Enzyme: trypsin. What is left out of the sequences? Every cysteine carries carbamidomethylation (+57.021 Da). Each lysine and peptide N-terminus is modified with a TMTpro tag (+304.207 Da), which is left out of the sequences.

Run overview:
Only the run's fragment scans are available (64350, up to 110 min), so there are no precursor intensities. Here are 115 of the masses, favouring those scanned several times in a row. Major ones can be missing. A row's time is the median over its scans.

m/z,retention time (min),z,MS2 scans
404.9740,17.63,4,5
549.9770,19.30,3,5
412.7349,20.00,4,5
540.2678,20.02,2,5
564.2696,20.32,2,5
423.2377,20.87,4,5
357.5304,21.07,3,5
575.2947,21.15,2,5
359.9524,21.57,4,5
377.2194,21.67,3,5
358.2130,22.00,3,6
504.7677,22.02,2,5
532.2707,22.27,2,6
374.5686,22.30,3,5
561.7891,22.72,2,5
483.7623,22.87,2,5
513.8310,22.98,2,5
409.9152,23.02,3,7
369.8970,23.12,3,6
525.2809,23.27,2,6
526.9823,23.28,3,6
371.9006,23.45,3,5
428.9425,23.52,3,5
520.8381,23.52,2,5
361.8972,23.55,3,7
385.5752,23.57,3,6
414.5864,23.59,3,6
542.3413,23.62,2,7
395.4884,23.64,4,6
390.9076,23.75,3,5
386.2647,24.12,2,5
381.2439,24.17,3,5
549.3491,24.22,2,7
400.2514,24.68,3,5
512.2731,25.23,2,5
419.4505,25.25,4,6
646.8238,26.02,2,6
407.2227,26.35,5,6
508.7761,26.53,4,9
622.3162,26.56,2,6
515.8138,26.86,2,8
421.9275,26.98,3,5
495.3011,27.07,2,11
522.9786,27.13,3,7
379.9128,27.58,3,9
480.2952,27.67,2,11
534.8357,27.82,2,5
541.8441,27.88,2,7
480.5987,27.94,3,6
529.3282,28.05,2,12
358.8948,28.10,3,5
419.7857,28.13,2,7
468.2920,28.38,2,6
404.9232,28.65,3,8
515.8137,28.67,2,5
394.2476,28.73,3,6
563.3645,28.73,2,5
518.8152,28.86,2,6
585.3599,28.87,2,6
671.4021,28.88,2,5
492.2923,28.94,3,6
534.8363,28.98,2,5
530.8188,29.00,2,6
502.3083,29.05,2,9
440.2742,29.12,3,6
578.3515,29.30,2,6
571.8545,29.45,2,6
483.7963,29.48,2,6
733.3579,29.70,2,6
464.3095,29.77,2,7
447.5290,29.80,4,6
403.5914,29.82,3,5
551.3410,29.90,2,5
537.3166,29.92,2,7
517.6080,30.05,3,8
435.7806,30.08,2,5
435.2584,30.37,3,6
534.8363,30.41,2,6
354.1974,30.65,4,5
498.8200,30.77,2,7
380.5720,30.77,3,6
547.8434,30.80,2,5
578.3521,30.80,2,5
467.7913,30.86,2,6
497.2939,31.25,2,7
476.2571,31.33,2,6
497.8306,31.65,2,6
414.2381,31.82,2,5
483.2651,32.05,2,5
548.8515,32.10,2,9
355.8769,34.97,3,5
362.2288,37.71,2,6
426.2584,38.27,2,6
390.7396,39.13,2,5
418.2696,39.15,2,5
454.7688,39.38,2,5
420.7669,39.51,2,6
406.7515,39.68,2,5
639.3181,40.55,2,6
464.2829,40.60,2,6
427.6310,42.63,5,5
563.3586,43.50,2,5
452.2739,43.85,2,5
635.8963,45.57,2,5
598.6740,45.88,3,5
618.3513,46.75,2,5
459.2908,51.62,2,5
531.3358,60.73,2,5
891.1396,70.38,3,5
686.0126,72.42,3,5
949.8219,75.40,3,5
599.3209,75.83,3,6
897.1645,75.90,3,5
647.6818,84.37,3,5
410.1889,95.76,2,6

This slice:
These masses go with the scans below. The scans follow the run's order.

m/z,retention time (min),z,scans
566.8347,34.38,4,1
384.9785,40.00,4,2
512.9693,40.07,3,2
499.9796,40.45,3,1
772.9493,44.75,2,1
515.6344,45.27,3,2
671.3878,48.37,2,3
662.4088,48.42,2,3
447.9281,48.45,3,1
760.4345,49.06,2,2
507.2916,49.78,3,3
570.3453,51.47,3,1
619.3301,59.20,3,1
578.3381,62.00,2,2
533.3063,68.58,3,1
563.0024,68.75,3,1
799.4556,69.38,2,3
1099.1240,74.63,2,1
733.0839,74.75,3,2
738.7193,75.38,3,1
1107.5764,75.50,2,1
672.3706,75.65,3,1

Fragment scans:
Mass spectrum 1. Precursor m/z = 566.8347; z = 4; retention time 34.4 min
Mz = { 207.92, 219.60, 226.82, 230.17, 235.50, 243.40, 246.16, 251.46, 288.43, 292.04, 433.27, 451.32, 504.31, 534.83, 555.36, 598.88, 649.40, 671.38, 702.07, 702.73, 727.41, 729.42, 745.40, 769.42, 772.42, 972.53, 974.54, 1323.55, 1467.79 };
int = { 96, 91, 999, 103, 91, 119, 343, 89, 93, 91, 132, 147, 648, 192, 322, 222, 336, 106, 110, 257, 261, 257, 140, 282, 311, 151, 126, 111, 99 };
Call: GAAPQTHTSPEKK (very strong, 99%)
Matched peaks:
433.27 b2
451.32 y1
504.31 b3
555.36 y4++
598.88 y5++
649.40 y6++
729.42 b5

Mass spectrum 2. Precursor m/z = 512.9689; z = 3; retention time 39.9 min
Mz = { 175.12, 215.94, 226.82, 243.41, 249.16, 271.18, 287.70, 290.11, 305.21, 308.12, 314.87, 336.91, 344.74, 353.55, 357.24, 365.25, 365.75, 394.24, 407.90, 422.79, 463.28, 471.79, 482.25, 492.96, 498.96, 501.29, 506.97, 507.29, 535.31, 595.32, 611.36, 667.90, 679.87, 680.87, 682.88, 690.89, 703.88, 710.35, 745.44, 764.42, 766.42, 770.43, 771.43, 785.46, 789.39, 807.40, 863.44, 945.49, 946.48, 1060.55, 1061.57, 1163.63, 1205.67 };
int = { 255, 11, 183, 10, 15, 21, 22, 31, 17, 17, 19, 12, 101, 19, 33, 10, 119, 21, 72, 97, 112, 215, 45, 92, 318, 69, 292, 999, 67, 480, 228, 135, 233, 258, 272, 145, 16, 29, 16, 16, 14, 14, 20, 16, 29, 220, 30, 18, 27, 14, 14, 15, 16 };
Call: LRRPDGSYIR (very strong, 99%)
Matched peaks:
175.12 y1
271.18 y2-NH3
287.70 b2++
290.11 int GSY-H2O
305.21 cleaved tag
308.12 int GSY
357.24 b3-NH3++
365.75 b3++
463.28 b5-NH3++
471.79 b5++
482.25 y8++
506.97 precursor-H2O+++
507.29 precursor-NH3+++
535.31 b7-NH3++
595.32 y5
710.35 y6
789.39 y7-H2O
807.40 y7
945.49 y8-H2O
946.48 y8-NH3

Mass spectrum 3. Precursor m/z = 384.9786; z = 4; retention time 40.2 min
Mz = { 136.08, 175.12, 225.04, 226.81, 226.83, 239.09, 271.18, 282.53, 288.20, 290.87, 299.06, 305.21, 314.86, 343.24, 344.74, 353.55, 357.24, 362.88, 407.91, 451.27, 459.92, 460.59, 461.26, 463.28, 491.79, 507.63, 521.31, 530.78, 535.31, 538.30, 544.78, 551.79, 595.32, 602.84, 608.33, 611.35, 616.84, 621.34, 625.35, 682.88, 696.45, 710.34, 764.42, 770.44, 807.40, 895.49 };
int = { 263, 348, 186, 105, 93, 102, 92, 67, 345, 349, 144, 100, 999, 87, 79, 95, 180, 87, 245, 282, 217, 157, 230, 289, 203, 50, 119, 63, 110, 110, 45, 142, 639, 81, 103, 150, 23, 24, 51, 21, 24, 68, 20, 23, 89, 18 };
The same neutral mass as scan 2, at another charge and at about the same time. Recurring here: that scan's y1, y5, y6 and y7.
Call: LRRPDGSYIR (very strong, 99%)
Matched peaks:
136.08 immonium Y
175.12 y1
271.18 y2-NH3
288.20 y2
305.21 cleaved tag
314.86 b5+++
357.24 b3-NH3++
362.88 b7+++
451.27 y3
463.28 b5-NH3++
491.79 b6-NH3++
535.31 b7-NH3++
538.30 y4
551.79 y9-NH3++
595.32 y5
616.84 b8-NH3++
625.35 b8++
710.34 y6
807.40 y7

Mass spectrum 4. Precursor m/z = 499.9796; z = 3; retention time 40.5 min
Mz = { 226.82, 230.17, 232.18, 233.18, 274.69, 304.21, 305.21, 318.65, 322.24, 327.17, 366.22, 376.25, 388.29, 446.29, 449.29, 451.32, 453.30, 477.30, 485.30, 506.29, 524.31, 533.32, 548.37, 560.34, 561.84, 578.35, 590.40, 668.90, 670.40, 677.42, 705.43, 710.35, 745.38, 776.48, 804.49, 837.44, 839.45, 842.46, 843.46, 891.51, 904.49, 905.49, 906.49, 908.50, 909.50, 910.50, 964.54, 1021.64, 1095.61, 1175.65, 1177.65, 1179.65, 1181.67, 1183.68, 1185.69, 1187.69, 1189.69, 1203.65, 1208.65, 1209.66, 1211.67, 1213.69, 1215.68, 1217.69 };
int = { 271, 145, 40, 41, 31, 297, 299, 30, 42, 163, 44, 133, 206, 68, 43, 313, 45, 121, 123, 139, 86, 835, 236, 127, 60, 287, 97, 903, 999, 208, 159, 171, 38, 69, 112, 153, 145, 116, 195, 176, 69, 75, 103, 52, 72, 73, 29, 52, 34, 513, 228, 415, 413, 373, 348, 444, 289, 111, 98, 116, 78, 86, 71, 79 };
Call: ATTVVDRK (very strong, 99%)
Matched peaks:
304.21 y2++
305.21 cleaved tag
376.25 b1
451.32 y1
477.30 b2
524.31 b7++
560.34 b3-H2O
561.84 y7++
578.35 b3
590.40 y2-NH3
677.42 b4
705.43 y3-NH3
776.48 b5
804.49 y4-NH3
891.51 b6
1021.64 y6

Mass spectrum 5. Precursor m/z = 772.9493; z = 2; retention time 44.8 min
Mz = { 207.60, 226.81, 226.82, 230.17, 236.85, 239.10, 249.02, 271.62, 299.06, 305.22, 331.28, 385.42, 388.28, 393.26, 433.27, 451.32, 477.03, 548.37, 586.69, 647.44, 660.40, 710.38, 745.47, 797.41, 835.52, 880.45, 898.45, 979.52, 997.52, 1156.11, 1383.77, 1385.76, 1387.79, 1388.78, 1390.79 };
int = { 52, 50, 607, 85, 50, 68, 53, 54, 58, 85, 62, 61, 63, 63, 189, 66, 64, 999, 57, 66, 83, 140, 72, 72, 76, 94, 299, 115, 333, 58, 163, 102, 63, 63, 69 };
Call: QYNSTVPK (very strong, 99%)
Matched peaks:
305.22 cleaved tag
433.27 b1
451.32 y1
548.37 y2
647.44 y3
710.38 b3
797.41 b4
835.52 y5
880.45 b5-H2O
898.45 b5
979.52 b6-H2O
997.52 b6

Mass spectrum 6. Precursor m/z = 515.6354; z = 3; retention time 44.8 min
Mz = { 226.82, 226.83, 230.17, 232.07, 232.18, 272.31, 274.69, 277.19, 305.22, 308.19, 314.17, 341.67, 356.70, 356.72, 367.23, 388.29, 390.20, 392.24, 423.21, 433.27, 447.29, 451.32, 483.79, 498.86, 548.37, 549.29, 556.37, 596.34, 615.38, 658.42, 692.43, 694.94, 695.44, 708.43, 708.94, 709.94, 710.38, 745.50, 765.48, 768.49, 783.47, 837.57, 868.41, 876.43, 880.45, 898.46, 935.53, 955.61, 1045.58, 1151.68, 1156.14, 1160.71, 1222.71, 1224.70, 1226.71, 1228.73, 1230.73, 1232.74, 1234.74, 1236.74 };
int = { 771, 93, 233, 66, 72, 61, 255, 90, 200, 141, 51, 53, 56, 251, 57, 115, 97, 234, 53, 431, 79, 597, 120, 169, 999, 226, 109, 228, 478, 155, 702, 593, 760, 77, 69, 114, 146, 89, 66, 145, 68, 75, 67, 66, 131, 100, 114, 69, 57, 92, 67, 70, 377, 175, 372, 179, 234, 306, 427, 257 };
The same neutral mass as scan 5, at another charge and at about the same time. The peaks in common include scan 5's b1, b3, b5, y1 and y2.
Call: QYNSTVPK (very strong, 99%)
Matched peaks:
274.69 y2++
305.22 cleaved tag
433.27 b1
451.32 y1
548.37 y2
596.34 b2
710.38 b3
880.45 b5-H2O
898.46 b5

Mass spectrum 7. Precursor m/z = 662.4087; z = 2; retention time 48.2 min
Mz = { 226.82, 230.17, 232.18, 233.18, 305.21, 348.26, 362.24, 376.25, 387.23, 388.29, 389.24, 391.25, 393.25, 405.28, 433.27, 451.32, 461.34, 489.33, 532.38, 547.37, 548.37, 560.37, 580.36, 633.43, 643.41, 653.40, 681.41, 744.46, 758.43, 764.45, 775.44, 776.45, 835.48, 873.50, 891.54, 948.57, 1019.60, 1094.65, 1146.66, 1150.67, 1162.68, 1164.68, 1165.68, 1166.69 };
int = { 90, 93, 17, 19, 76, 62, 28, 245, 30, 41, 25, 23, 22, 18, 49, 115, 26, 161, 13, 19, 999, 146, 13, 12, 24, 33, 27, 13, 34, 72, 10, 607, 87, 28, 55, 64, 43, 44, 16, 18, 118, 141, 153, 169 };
Call: ALATDPK (moderate, 80%); another sequence or form (very weak, 20%)
Matched peaks:
305.21 cleaved tag
348.26 a1
376.25 b1
451.32 y1
461.34 a2
489.33 b2
532.38 a3
548.37 y2
560.37 b3
643.41 b4-H2O
653.40 precursor-H2O++
758.43 b5-H2O
764.45 y4
776.45 b5
835.48 y5
873.50 b6
948.57 y6

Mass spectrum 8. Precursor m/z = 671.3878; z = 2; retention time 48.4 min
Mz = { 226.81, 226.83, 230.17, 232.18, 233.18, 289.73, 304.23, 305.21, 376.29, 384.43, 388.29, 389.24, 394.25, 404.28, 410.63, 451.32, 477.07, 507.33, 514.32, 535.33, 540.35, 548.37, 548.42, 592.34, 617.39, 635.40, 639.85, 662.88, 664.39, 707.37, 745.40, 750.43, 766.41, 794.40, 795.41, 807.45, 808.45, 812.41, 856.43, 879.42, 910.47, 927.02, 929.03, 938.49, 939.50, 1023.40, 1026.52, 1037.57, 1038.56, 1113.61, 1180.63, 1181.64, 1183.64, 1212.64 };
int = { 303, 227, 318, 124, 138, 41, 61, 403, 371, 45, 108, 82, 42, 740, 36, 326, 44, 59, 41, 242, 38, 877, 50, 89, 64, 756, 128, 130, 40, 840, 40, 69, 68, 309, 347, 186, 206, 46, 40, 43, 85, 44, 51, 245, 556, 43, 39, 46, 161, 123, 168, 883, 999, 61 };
Call: VMGDSPK (very strong, 99%)
Matched peaks:
305.21 cleaved tag
376.29 a1
404.28 b1
451.32 y1
507.33 a2
535.33 b2
548.37 y2
592.34 b3
617.39 y3-H2O
635.40 y3
707.37 b4
750.43 y4
766.41 a5
794.40 b5
807.45 y5
938.49 y6

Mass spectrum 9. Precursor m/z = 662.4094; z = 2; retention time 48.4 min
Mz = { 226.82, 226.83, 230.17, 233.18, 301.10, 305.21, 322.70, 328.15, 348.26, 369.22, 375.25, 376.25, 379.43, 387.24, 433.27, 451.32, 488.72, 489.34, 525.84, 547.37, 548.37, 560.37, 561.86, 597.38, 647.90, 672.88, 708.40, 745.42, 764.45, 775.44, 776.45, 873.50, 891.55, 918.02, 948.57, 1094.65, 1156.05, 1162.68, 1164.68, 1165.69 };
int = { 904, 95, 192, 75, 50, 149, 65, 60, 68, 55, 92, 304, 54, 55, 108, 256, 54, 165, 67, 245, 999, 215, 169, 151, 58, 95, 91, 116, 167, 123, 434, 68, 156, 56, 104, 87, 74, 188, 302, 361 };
Call: ALATDPK (weak, 60%); another sequence or form (weak, 40%)
Matched peaks:
305.21 cleaved tag
348.26 a1
376.25 b1
451.32 y1
489.34 b2
548.37 y2
560.37 b3
764.45 y4
776.45 b5
873.50 b6
948.57 y6

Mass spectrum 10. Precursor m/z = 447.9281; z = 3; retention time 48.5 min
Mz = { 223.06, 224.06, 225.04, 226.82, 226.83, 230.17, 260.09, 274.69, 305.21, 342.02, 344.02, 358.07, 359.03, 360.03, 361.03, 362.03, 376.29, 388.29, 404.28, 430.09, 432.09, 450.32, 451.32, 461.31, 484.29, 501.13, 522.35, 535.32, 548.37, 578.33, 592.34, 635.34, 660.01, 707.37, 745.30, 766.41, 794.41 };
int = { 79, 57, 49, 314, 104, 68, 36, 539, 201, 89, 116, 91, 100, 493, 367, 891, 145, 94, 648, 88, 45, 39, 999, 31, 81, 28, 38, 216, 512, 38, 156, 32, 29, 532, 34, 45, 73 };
Same neutral mass as scan 8, at another charge and at about the same time. The peaks in common include scan 8's b1, b2, b3, b4, b5, y1 and y2.
Call: VMGDSPK (very strong, 98%)
Matched peaks:
260.09 int GDS
274.69 y2++
305.21 cleaved tag
376.29 a1
404.28 b1
451.32 y1
535.32 b2
548.37 y2
592.34 b3
707.37 b4
766.41 a5
794.41 b5

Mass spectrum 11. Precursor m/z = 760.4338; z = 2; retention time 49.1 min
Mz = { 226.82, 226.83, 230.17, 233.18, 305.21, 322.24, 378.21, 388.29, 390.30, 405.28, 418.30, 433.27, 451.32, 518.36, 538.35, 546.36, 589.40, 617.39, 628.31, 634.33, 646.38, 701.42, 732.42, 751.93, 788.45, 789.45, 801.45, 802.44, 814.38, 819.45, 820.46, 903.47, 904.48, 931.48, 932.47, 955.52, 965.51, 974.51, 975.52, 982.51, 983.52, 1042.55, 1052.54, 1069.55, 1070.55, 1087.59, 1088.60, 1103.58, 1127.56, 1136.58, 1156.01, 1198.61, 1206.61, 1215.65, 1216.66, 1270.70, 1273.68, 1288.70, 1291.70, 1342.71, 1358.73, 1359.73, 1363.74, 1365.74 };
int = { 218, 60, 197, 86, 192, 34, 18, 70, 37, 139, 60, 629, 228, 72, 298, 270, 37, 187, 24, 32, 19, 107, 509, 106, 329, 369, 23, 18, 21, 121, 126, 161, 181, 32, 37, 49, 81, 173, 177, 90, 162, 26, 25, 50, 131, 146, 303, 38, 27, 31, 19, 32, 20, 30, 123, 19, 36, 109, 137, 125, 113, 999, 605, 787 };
Call: QLADSYSK (very strong, 99%)
Matched peaks:
305.21 cleaved tag
405.28 a1
433.27 b1
451.32 y1
518.36 a2
538.35 y2
546.36 b2
589.40 a3
617.39 b3
701.42 y3
732.42 b4
788.45 y4
801.45 b5-H2O
819.45 b5
820.46 b5 isotope
903.47 y5
904.48 y5 isotope
974.51 y6
975.52 y6 isotope
982.51 b6
1069.55 b7
1087.59 y7

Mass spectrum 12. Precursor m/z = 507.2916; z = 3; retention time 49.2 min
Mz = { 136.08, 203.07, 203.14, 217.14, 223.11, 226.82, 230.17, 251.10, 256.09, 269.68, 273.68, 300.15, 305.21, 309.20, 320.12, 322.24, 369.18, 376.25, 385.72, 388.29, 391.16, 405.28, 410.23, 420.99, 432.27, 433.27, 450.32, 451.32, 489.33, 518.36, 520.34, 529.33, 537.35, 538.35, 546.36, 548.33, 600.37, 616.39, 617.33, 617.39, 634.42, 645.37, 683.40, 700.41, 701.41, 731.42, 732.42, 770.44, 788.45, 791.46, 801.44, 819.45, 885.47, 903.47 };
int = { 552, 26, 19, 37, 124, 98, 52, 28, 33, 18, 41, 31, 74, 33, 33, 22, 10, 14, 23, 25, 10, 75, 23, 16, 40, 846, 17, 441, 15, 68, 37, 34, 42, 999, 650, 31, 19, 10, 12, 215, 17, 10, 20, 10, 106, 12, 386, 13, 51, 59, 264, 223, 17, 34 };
The same neutral mass as scan 11, in a different charge state and at about the same time. The peaks in common include that scan's b3, b4, b5, y1, y2, y3, y4 and y5.
Call: QLADSYSK (very strong, 99%)
Matched peaks:
136.08 immonium Y
203.07 int DS
223.11 int SY-CO
251.10 int SY
269.68 y2++
300.15 int LAD
305.21 cleaved tag
385.72 y4-H2O++
405.28 a1
433.27 b1
451.32 y1
518.36 a2
520.34 y2-H2O
529.33 b2-NH3
538.35 y2
546.36 b2
600.37 b3-NH3
617.39 b3
683.40 y3-H2O
701.41 y3
732.42 b4
770.44 y4-H2O
788.45 y4
791.46 a5
801.44 b5-H2O
819.45 b5
885.47 y5-H2O
903.47 y5

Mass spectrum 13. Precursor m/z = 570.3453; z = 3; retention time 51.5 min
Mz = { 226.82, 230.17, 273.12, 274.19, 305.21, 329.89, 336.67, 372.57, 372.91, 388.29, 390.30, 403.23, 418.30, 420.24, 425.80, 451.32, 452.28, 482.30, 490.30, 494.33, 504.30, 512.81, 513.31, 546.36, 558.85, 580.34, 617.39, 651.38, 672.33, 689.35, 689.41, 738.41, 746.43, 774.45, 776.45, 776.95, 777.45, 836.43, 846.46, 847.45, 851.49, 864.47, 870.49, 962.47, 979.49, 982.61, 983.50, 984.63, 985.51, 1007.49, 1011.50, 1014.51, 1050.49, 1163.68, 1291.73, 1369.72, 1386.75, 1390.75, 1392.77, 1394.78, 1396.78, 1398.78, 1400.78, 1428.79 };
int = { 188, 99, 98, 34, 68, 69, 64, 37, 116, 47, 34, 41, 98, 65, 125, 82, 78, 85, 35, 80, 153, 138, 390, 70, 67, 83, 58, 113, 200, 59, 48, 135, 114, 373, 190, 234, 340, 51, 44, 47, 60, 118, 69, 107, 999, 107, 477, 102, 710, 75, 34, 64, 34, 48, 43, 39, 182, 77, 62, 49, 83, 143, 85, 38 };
Call: LQAELNKER (strong, 90%)
Matched peaks:
305.21 cleaved tag
390.30 a1
418.30 b1
482.30 y5++
546.36 b2
617.39 b3
746.43 b4
1163.68 y7
1291.73 y8
Probably co-isolated: FQASLRD (2+, m/z 570.82): y3 403.23, b2 580.34, b3 651.38, y6 689.35, b4 738.41, b5 851.49

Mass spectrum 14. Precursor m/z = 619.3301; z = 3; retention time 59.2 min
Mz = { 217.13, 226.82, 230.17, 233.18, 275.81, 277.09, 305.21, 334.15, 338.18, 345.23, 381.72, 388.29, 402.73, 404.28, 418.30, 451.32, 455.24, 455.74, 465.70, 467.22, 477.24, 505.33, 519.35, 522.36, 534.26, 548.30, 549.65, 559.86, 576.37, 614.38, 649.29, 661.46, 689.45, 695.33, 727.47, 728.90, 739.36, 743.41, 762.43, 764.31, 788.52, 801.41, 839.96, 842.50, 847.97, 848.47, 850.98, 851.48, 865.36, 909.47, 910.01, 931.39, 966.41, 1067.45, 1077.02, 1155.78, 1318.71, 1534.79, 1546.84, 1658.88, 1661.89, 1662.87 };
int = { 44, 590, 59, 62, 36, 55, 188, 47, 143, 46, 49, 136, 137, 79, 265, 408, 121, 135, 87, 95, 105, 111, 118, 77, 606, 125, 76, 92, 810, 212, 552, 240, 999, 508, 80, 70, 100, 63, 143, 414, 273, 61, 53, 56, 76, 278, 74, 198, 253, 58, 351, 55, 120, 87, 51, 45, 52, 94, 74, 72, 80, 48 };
Call: LTGIVTTTDN(deam)GGSTGR at M+1 (moderate, 75%); another sequence or form (very weak, 25%)
Matched peaks:
305.21 cleaved tag
418.30 b1
477.24 y5
519.35 b2
534.26 y6
576.37 b3
649.29 y7
661.46 a4
689.45 b4
764.31 y8
788.52 b5
865.36 y9
966.41 y10
1067.45 y11

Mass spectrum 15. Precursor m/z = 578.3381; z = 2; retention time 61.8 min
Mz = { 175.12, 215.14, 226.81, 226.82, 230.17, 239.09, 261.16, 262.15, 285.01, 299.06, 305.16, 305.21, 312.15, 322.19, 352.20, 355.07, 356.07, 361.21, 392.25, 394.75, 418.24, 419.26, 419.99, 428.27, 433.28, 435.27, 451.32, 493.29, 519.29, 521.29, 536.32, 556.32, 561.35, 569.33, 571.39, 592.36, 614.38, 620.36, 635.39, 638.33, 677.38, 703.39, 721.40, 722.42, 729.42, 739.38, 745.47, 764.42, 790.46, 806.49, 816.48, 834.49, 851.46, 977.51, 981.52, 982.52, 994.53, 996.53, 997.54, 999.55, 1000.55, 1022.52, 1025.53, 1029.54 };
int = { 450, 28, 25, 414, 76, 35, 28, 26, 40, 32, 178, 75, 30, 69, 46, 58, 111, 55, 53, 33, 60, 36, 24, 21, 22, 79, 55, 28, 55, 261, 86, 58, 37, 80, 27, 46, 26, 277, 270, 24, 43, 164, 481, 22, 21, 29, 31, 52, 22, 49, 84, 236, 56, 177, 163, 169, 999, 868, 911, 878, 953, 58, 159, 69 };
Call: SEVTLFR (very strong, 99%)
Matched peaks:
175.12 y1
305.16 y2-NH3
305.21 cleaved tag
322.19 y2
392.25 b1
418.24 y3-NH3
435.27 y3
493.29 a2
519.29 y4-NH3
521.29 b2
536.32 y4
569.33 precursor-H2O++
592.36 a3
620.36 b3
635.39 y5
703.39 b4-H2O
721.40 b4
764.42 y6
806.49 a5
816.48 b5-H2O
834.49 b5

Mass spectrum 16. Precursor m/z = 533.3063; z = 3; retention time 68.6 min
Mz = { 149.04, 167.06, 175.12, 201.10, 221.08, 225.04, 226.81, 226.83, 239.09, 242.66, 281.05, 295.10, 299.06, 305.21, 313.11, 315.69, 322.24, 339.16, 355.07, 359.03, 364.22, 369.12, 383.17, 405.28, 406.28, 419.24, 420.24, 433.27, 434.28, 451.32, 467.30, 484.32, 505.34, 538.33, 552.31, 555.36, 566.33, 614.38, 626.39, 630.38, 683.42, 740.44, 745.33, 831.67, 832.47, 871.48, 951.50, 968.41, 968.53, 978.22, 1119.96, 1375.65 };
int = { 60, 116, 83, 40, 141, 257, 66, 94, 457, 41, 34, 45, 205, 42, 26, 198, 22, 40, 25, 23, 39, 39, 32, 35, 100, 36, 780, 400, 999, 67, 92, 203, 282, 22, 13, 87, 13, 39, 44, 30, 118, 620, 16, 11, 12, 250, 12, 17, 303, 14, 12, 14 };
Call: DIPPMGGAAPLVR (very strong, 99%)
Matched peaks:
175.12 y1
242.66 y4++
305.21 cleaved tag
383.17 int PPMG
420.24 b1
467.30 y4-NH3
484.32 y4
538.33 y5-NH3
555.36 y5
626.39 y6
630.38 b3
683.42 y7
740.44 y8
871.48 y9
951.50 y10-NH3
968.53 y10

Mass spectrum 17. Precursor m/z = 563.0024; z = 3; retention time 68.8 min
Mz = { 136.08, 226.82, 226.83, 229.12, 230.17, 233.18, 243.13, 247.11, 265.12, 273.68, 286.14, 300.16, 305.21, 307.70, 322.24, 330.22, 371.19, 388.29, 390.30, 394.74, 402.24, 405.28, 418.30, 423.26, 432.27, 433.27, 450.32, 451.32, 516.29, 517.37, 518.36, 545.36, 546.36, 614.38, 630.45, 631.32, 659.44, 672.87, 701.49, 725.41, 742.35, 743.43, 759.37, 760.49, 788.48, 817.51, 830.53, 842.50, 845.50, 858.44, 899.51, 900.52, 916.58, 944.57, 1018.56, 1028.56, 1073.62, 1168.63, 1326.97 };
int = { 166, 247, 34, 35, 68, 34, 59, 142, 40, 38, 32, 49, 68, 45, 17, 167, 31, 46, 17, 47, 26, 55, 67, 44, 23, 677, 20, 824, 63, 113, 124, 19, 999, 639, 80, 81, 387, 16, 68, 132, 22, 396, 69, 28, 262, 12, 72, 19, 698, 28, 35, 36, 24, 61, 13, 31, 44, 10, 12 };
Call: QILEGVEYK (very strong, 99%)
Matched peaks:
136.08 immonium Y
229.12 int VE
243.13 int LE
286.14 int EGV
300.16 int LEG
305.21 cleaved tag
307.70 y2++
405.28 a1
433.27 b1
451.32 y1
518.36 a2
546.36 b2
614.38 y2
659.44 b3
725.41 y3-H2O
743.43 y3
760.49 a4
788.48 b4
817.51 a5
842.50 y4
845.50 b5
899.51 y5
900.52 y5 isotope
916.58 a6
944.57 b6
1028.56 y6
1073.62 b7

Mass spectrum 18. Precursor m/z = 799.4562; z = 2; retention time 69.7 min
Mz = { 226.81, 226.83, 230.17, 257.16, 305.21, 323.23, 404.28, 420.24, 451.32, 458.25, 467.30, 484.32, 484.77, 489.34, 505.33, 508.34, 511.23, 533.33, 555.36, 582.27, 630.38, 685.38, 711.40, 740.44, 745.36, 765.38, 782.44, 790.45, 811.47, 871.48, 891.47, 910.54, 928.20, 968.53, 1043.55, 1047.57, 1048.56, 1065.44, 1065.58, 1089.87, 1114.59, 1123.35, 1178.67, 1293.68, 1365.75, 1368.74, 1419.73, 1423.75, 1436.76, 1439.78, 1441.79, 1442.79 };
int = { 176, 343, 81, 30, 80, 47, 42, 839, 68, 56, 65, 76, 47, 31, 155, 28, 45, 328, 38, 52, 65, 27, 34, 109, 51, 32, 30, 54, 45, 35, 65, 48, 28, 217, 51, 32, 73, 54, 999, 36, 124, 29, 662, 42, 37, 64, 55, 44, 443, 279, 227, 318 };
Same neutral mass as scan 16, at another charge. Recurring here: scan 16's b1, b3, y4, y5, y8, y9 and y10.
Call: DIPPMGGAAPLVR (very strong, 99%)
Matched peaks:
257.16 y2-NH3
305.21 cleaved tag
420.24 b1
467.30 y4-NH3
484.32 y4
484.77 y10++
505.33 a2
511.23 int PPMGGA
533.33 b2
555.36 y5
630.38 b3
740.44 y8
790.45 precursor-H2O++
871.48 y9
968.53 y10
1043.55 b8
1048.56 y11-NH3
1065.58 y11
1114.59 b9
1178.67 y12

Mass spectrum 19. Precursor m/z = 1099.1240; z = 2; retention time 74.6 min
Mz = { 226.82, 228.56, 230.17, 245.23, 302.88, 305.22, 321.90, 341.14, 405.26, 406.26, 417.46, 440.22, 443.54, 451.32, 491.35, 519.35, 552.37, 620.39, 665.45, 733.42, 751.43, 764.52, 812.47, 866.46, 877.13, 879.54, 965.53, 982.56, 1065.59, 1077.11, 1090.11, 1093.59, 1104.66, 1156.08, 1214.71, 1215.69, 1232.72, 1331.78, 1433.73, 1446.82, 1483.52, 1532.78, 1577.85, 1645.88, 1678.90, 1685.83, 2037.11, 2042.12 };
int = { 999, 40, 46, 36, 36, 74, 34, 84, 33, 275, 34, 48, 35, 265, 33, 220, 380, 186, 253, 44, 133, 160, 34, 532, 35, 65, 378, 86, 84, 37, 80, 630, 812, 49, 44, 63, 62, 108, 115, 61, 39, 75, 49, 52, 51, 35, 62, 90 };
Call: TITMDVQPQDVITK (very strong, 99%)
Matched peaks:
305.22 cleaved tag
341.14 int PQD
406.26 b1
440.22 int DVQP
451.32 y1
491.35 a2
519.35 b2
552.37 y2
620.39 b3
665.45 y3
733.42 b4-H2O
751.43 b4
764.52 y4
866.46 b5
879.54 y5
965.53 b6
1065.59 a7
1090.11 precursor-H2O++
1093.59 b7
1104.66 y7
1214.71 y8-H2O
1215.69 y8-NH3
1232.72 y8
1331.78 y9
1433.73 b10
1446.82 y10
1532.78 b11
1577.85 y11
1645.88 b12
1678.90 y12

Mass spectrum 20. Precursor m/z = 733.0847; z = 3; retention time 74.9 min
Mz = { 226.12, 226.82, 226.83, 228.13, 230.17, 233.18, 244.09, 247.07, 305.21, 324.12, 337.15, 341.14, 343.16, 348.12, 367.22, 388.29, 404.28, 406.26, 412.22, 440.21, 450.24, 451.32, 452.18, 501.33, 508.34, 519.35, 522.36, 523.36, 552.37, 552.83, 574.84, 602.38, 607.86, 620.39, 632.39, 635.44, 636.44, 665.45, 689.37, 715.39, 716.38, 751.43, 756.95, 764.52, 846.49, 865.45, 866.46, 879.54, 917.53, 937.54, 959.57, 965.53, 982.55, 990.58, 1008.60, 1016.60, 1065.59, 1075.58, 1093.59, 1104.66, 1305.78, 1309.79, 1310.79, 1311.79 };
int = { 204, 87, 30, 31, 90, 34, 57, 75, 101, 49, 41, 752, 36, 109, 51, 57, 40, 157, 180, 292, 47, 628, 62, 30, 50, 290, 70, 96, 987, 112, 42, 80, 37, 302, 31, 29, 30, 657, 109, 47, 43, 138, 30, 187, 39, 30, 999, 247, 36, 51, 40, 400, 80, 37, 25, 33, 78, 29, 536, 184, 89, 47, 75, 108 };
Same neutral mass as scan 19, in a different charge state and at about the same time. Shared peaks include that scan's b6, b7, y1, y2, y3, y4, y5 and y7.
Call: TITMDVQPQDVITK (very strong, 99%)
Matched peaks:
226.12 int QP
228.13 int VQ
244.09 int QD
247.07 int MD
305.21 cleaved tag
341.14 int PQD
343.16 int DVQ
348.12 int TMD
406.26 b1
440.21 int DVQP
451.32 y1
501.33 b2-H2O
519.35 b2
552.37 y2
552.83 y7++
602.38 b3-H2O
607.86 y8-H2O++
620.39 b3
665.45 y3
715.39 y10-NH3++
751.43 b4
764.52 y4
866.46 b5
879.54 y5
937.54 a6
965.53 b6
990.58 y6-NH3
1065.59 a7
1075.58 b7-H2O
1093.59 b7
1104.66 y7

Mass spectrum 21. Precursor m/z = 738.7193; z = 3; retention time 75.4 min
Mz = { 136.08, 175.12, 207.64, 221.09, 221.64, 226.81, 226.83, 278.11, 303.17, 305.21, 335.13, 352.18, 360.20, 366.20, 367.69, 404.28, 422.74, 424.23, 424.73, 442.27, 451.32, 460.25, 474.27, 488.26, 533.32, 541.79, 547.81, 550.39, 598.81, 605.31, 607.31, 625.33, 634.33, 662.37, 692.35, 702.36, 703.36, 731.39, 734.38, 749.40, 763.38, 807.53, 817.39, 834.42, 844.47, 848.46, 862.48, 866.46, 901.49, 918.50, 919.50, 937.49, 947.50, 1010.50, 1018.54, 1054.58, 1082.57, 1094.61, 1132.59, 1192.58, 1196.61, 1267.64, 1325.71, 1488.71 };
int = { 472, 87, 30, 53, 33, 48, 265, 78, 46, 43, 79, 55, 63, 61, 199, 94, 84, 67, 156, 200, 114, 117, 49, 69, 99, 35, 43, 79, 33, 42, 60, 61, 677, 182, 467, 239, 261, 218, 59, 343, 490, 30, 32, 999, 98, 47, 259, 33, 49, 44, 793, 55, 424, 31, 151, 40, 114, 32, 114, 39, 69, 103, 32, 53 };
Call: VEESLGYNAIAAGFQGQR (very strong, 99%)
Matched peaks:
136.08 immonium Y
175.12 y1
221.09 int GY
278.11 int YN
303.17 y2
305.21 cleaved tag
335.13 int GYN
360.20 y3
404.28 b1
488.26 y4
533.32 b2
662.37 b3
692.35 y6
731.39 b4-H2O
749.40 b4
763.38 y7
817.39 y8-NH3
834.42 y8
844.47 b5-H2O
862.48 b5
901.49 b6-H2O
919.50 b6
947.50 y9
1018.54 y10
1054.58 a7
1082.57 b7
1132.59 y11
1196.61 b8
1267.64 b9

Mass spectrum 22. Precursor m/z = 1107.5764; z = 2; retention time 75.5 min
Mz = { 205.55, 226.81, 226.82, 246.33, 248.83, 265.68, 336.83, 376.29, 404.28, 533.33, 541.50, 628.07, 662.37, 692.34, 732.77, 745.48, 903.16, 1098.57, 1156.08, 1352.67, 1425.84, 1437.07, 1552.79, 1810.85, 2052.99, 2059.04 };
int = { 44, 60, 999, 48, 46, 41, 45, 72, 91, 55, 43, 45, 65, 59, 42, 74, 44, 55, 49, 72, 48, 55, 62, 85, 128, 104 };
The same neutral mass as scan 21, at another charge and at about the same time. Shared peaks include that scan's b1, b2, b3 and y6.
Call: VEESLGYNAIAAGFQGQR (strong, 90%)
Matched peaks:
376.29 a1
404.28 b1
533.33 b2
662.37 b3
692.34 y6
1098.57 precursor-H2O++
1352.67 y13
1552.79 y15

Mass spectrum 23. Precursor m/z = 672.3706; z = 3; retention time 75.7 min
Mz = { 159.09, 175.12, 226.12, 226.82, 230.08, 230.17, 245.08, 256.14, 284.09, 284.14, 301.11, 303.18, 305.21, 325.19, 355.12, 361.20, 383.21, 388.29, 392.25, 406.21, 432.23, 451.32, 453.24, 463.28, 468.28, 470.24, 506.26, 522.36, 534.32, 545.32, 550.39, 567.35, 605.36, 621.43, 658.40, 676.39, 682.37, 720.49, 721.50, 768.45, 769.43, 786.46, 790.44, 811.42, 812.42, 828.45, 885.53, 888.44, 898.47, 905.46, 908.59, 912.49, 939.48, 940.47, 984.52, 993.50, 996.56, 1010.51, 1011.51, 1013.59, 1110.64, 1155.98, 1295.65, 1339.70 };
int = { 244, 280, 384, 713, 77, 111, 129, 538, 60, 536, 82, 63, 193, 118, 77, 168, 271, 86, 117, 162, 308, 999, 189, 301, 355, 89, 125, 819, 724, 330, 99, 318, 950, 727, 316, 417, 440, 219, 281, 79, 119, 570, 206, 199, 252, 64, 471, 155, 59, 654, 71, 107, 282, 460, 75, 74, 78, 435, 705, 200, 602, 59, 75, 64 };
Call: SAAAANDPQVQLLAWR (very strong, 99%)
Matched peaks:
159.09 immonium W
175.12 y1
301.11 int AND
305.21 cleaved tag
325.19 int PQV
361.20 y2
392.25 b1
432.23 y3
463.28 b2
534.32 b3
545.32 y4
605.36 b4
658.40 y5
676.39 b5
769.43 y6-NH3
786.46 y6
790.44 b6
885.53 y7
888.44 b7-NH3
905.46 b7
996.56 y8-NH3
1013.59 y8
1110.64 y9
1339.70 y11
Probably co-isolated: YVDEQAPWVVAK (3+, m/z 671.72): y1 451.32, y2 522.36, b2 567.35, y3 621.43, b3 682.37, y4 720.49, b4 811.42, b5 939.48, b6 1010.51

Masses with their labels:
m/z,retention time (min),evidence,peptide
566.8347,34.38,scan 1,GAAPQTHTSPEKK
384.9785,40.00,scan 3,LRRPDGSYIR
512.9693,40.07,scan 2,LRRPDGSYIR
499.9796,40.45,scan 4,ATTVVDRK
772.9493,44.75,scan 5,QYNSTVPK
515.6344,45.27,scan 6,QYNSTVPK
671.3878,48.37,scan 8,VMGDSPK
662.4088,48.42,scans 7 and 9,ALATDPK (uncertain)
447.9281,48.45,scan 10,VMGDSPK
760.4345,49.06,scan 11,QLADSYSK
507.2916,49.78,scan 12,QLADSYSK
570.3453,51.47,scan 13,LQAELNKER
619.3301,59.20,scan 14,LTGIVTTTDN(deam)GGSTGR at M+1 (uncertain)
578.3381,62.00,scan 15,SEVTLFR
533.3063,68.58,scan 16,DIPPMGGAAPLVR
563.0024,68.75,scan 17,QILEGVEYK
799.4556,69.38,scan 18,DIPPMGGAAPLVR
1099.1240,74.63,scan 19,TITMDVQPQDVITK
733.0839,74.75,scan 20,TITMDVQPQDVITK
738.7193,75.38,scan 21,VEESLGYNAIAAGFQGQR
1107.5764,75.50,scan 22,VEESLGYNAIAAGFQGQR
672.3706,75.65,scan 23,SAAAANDPQVQLLAWR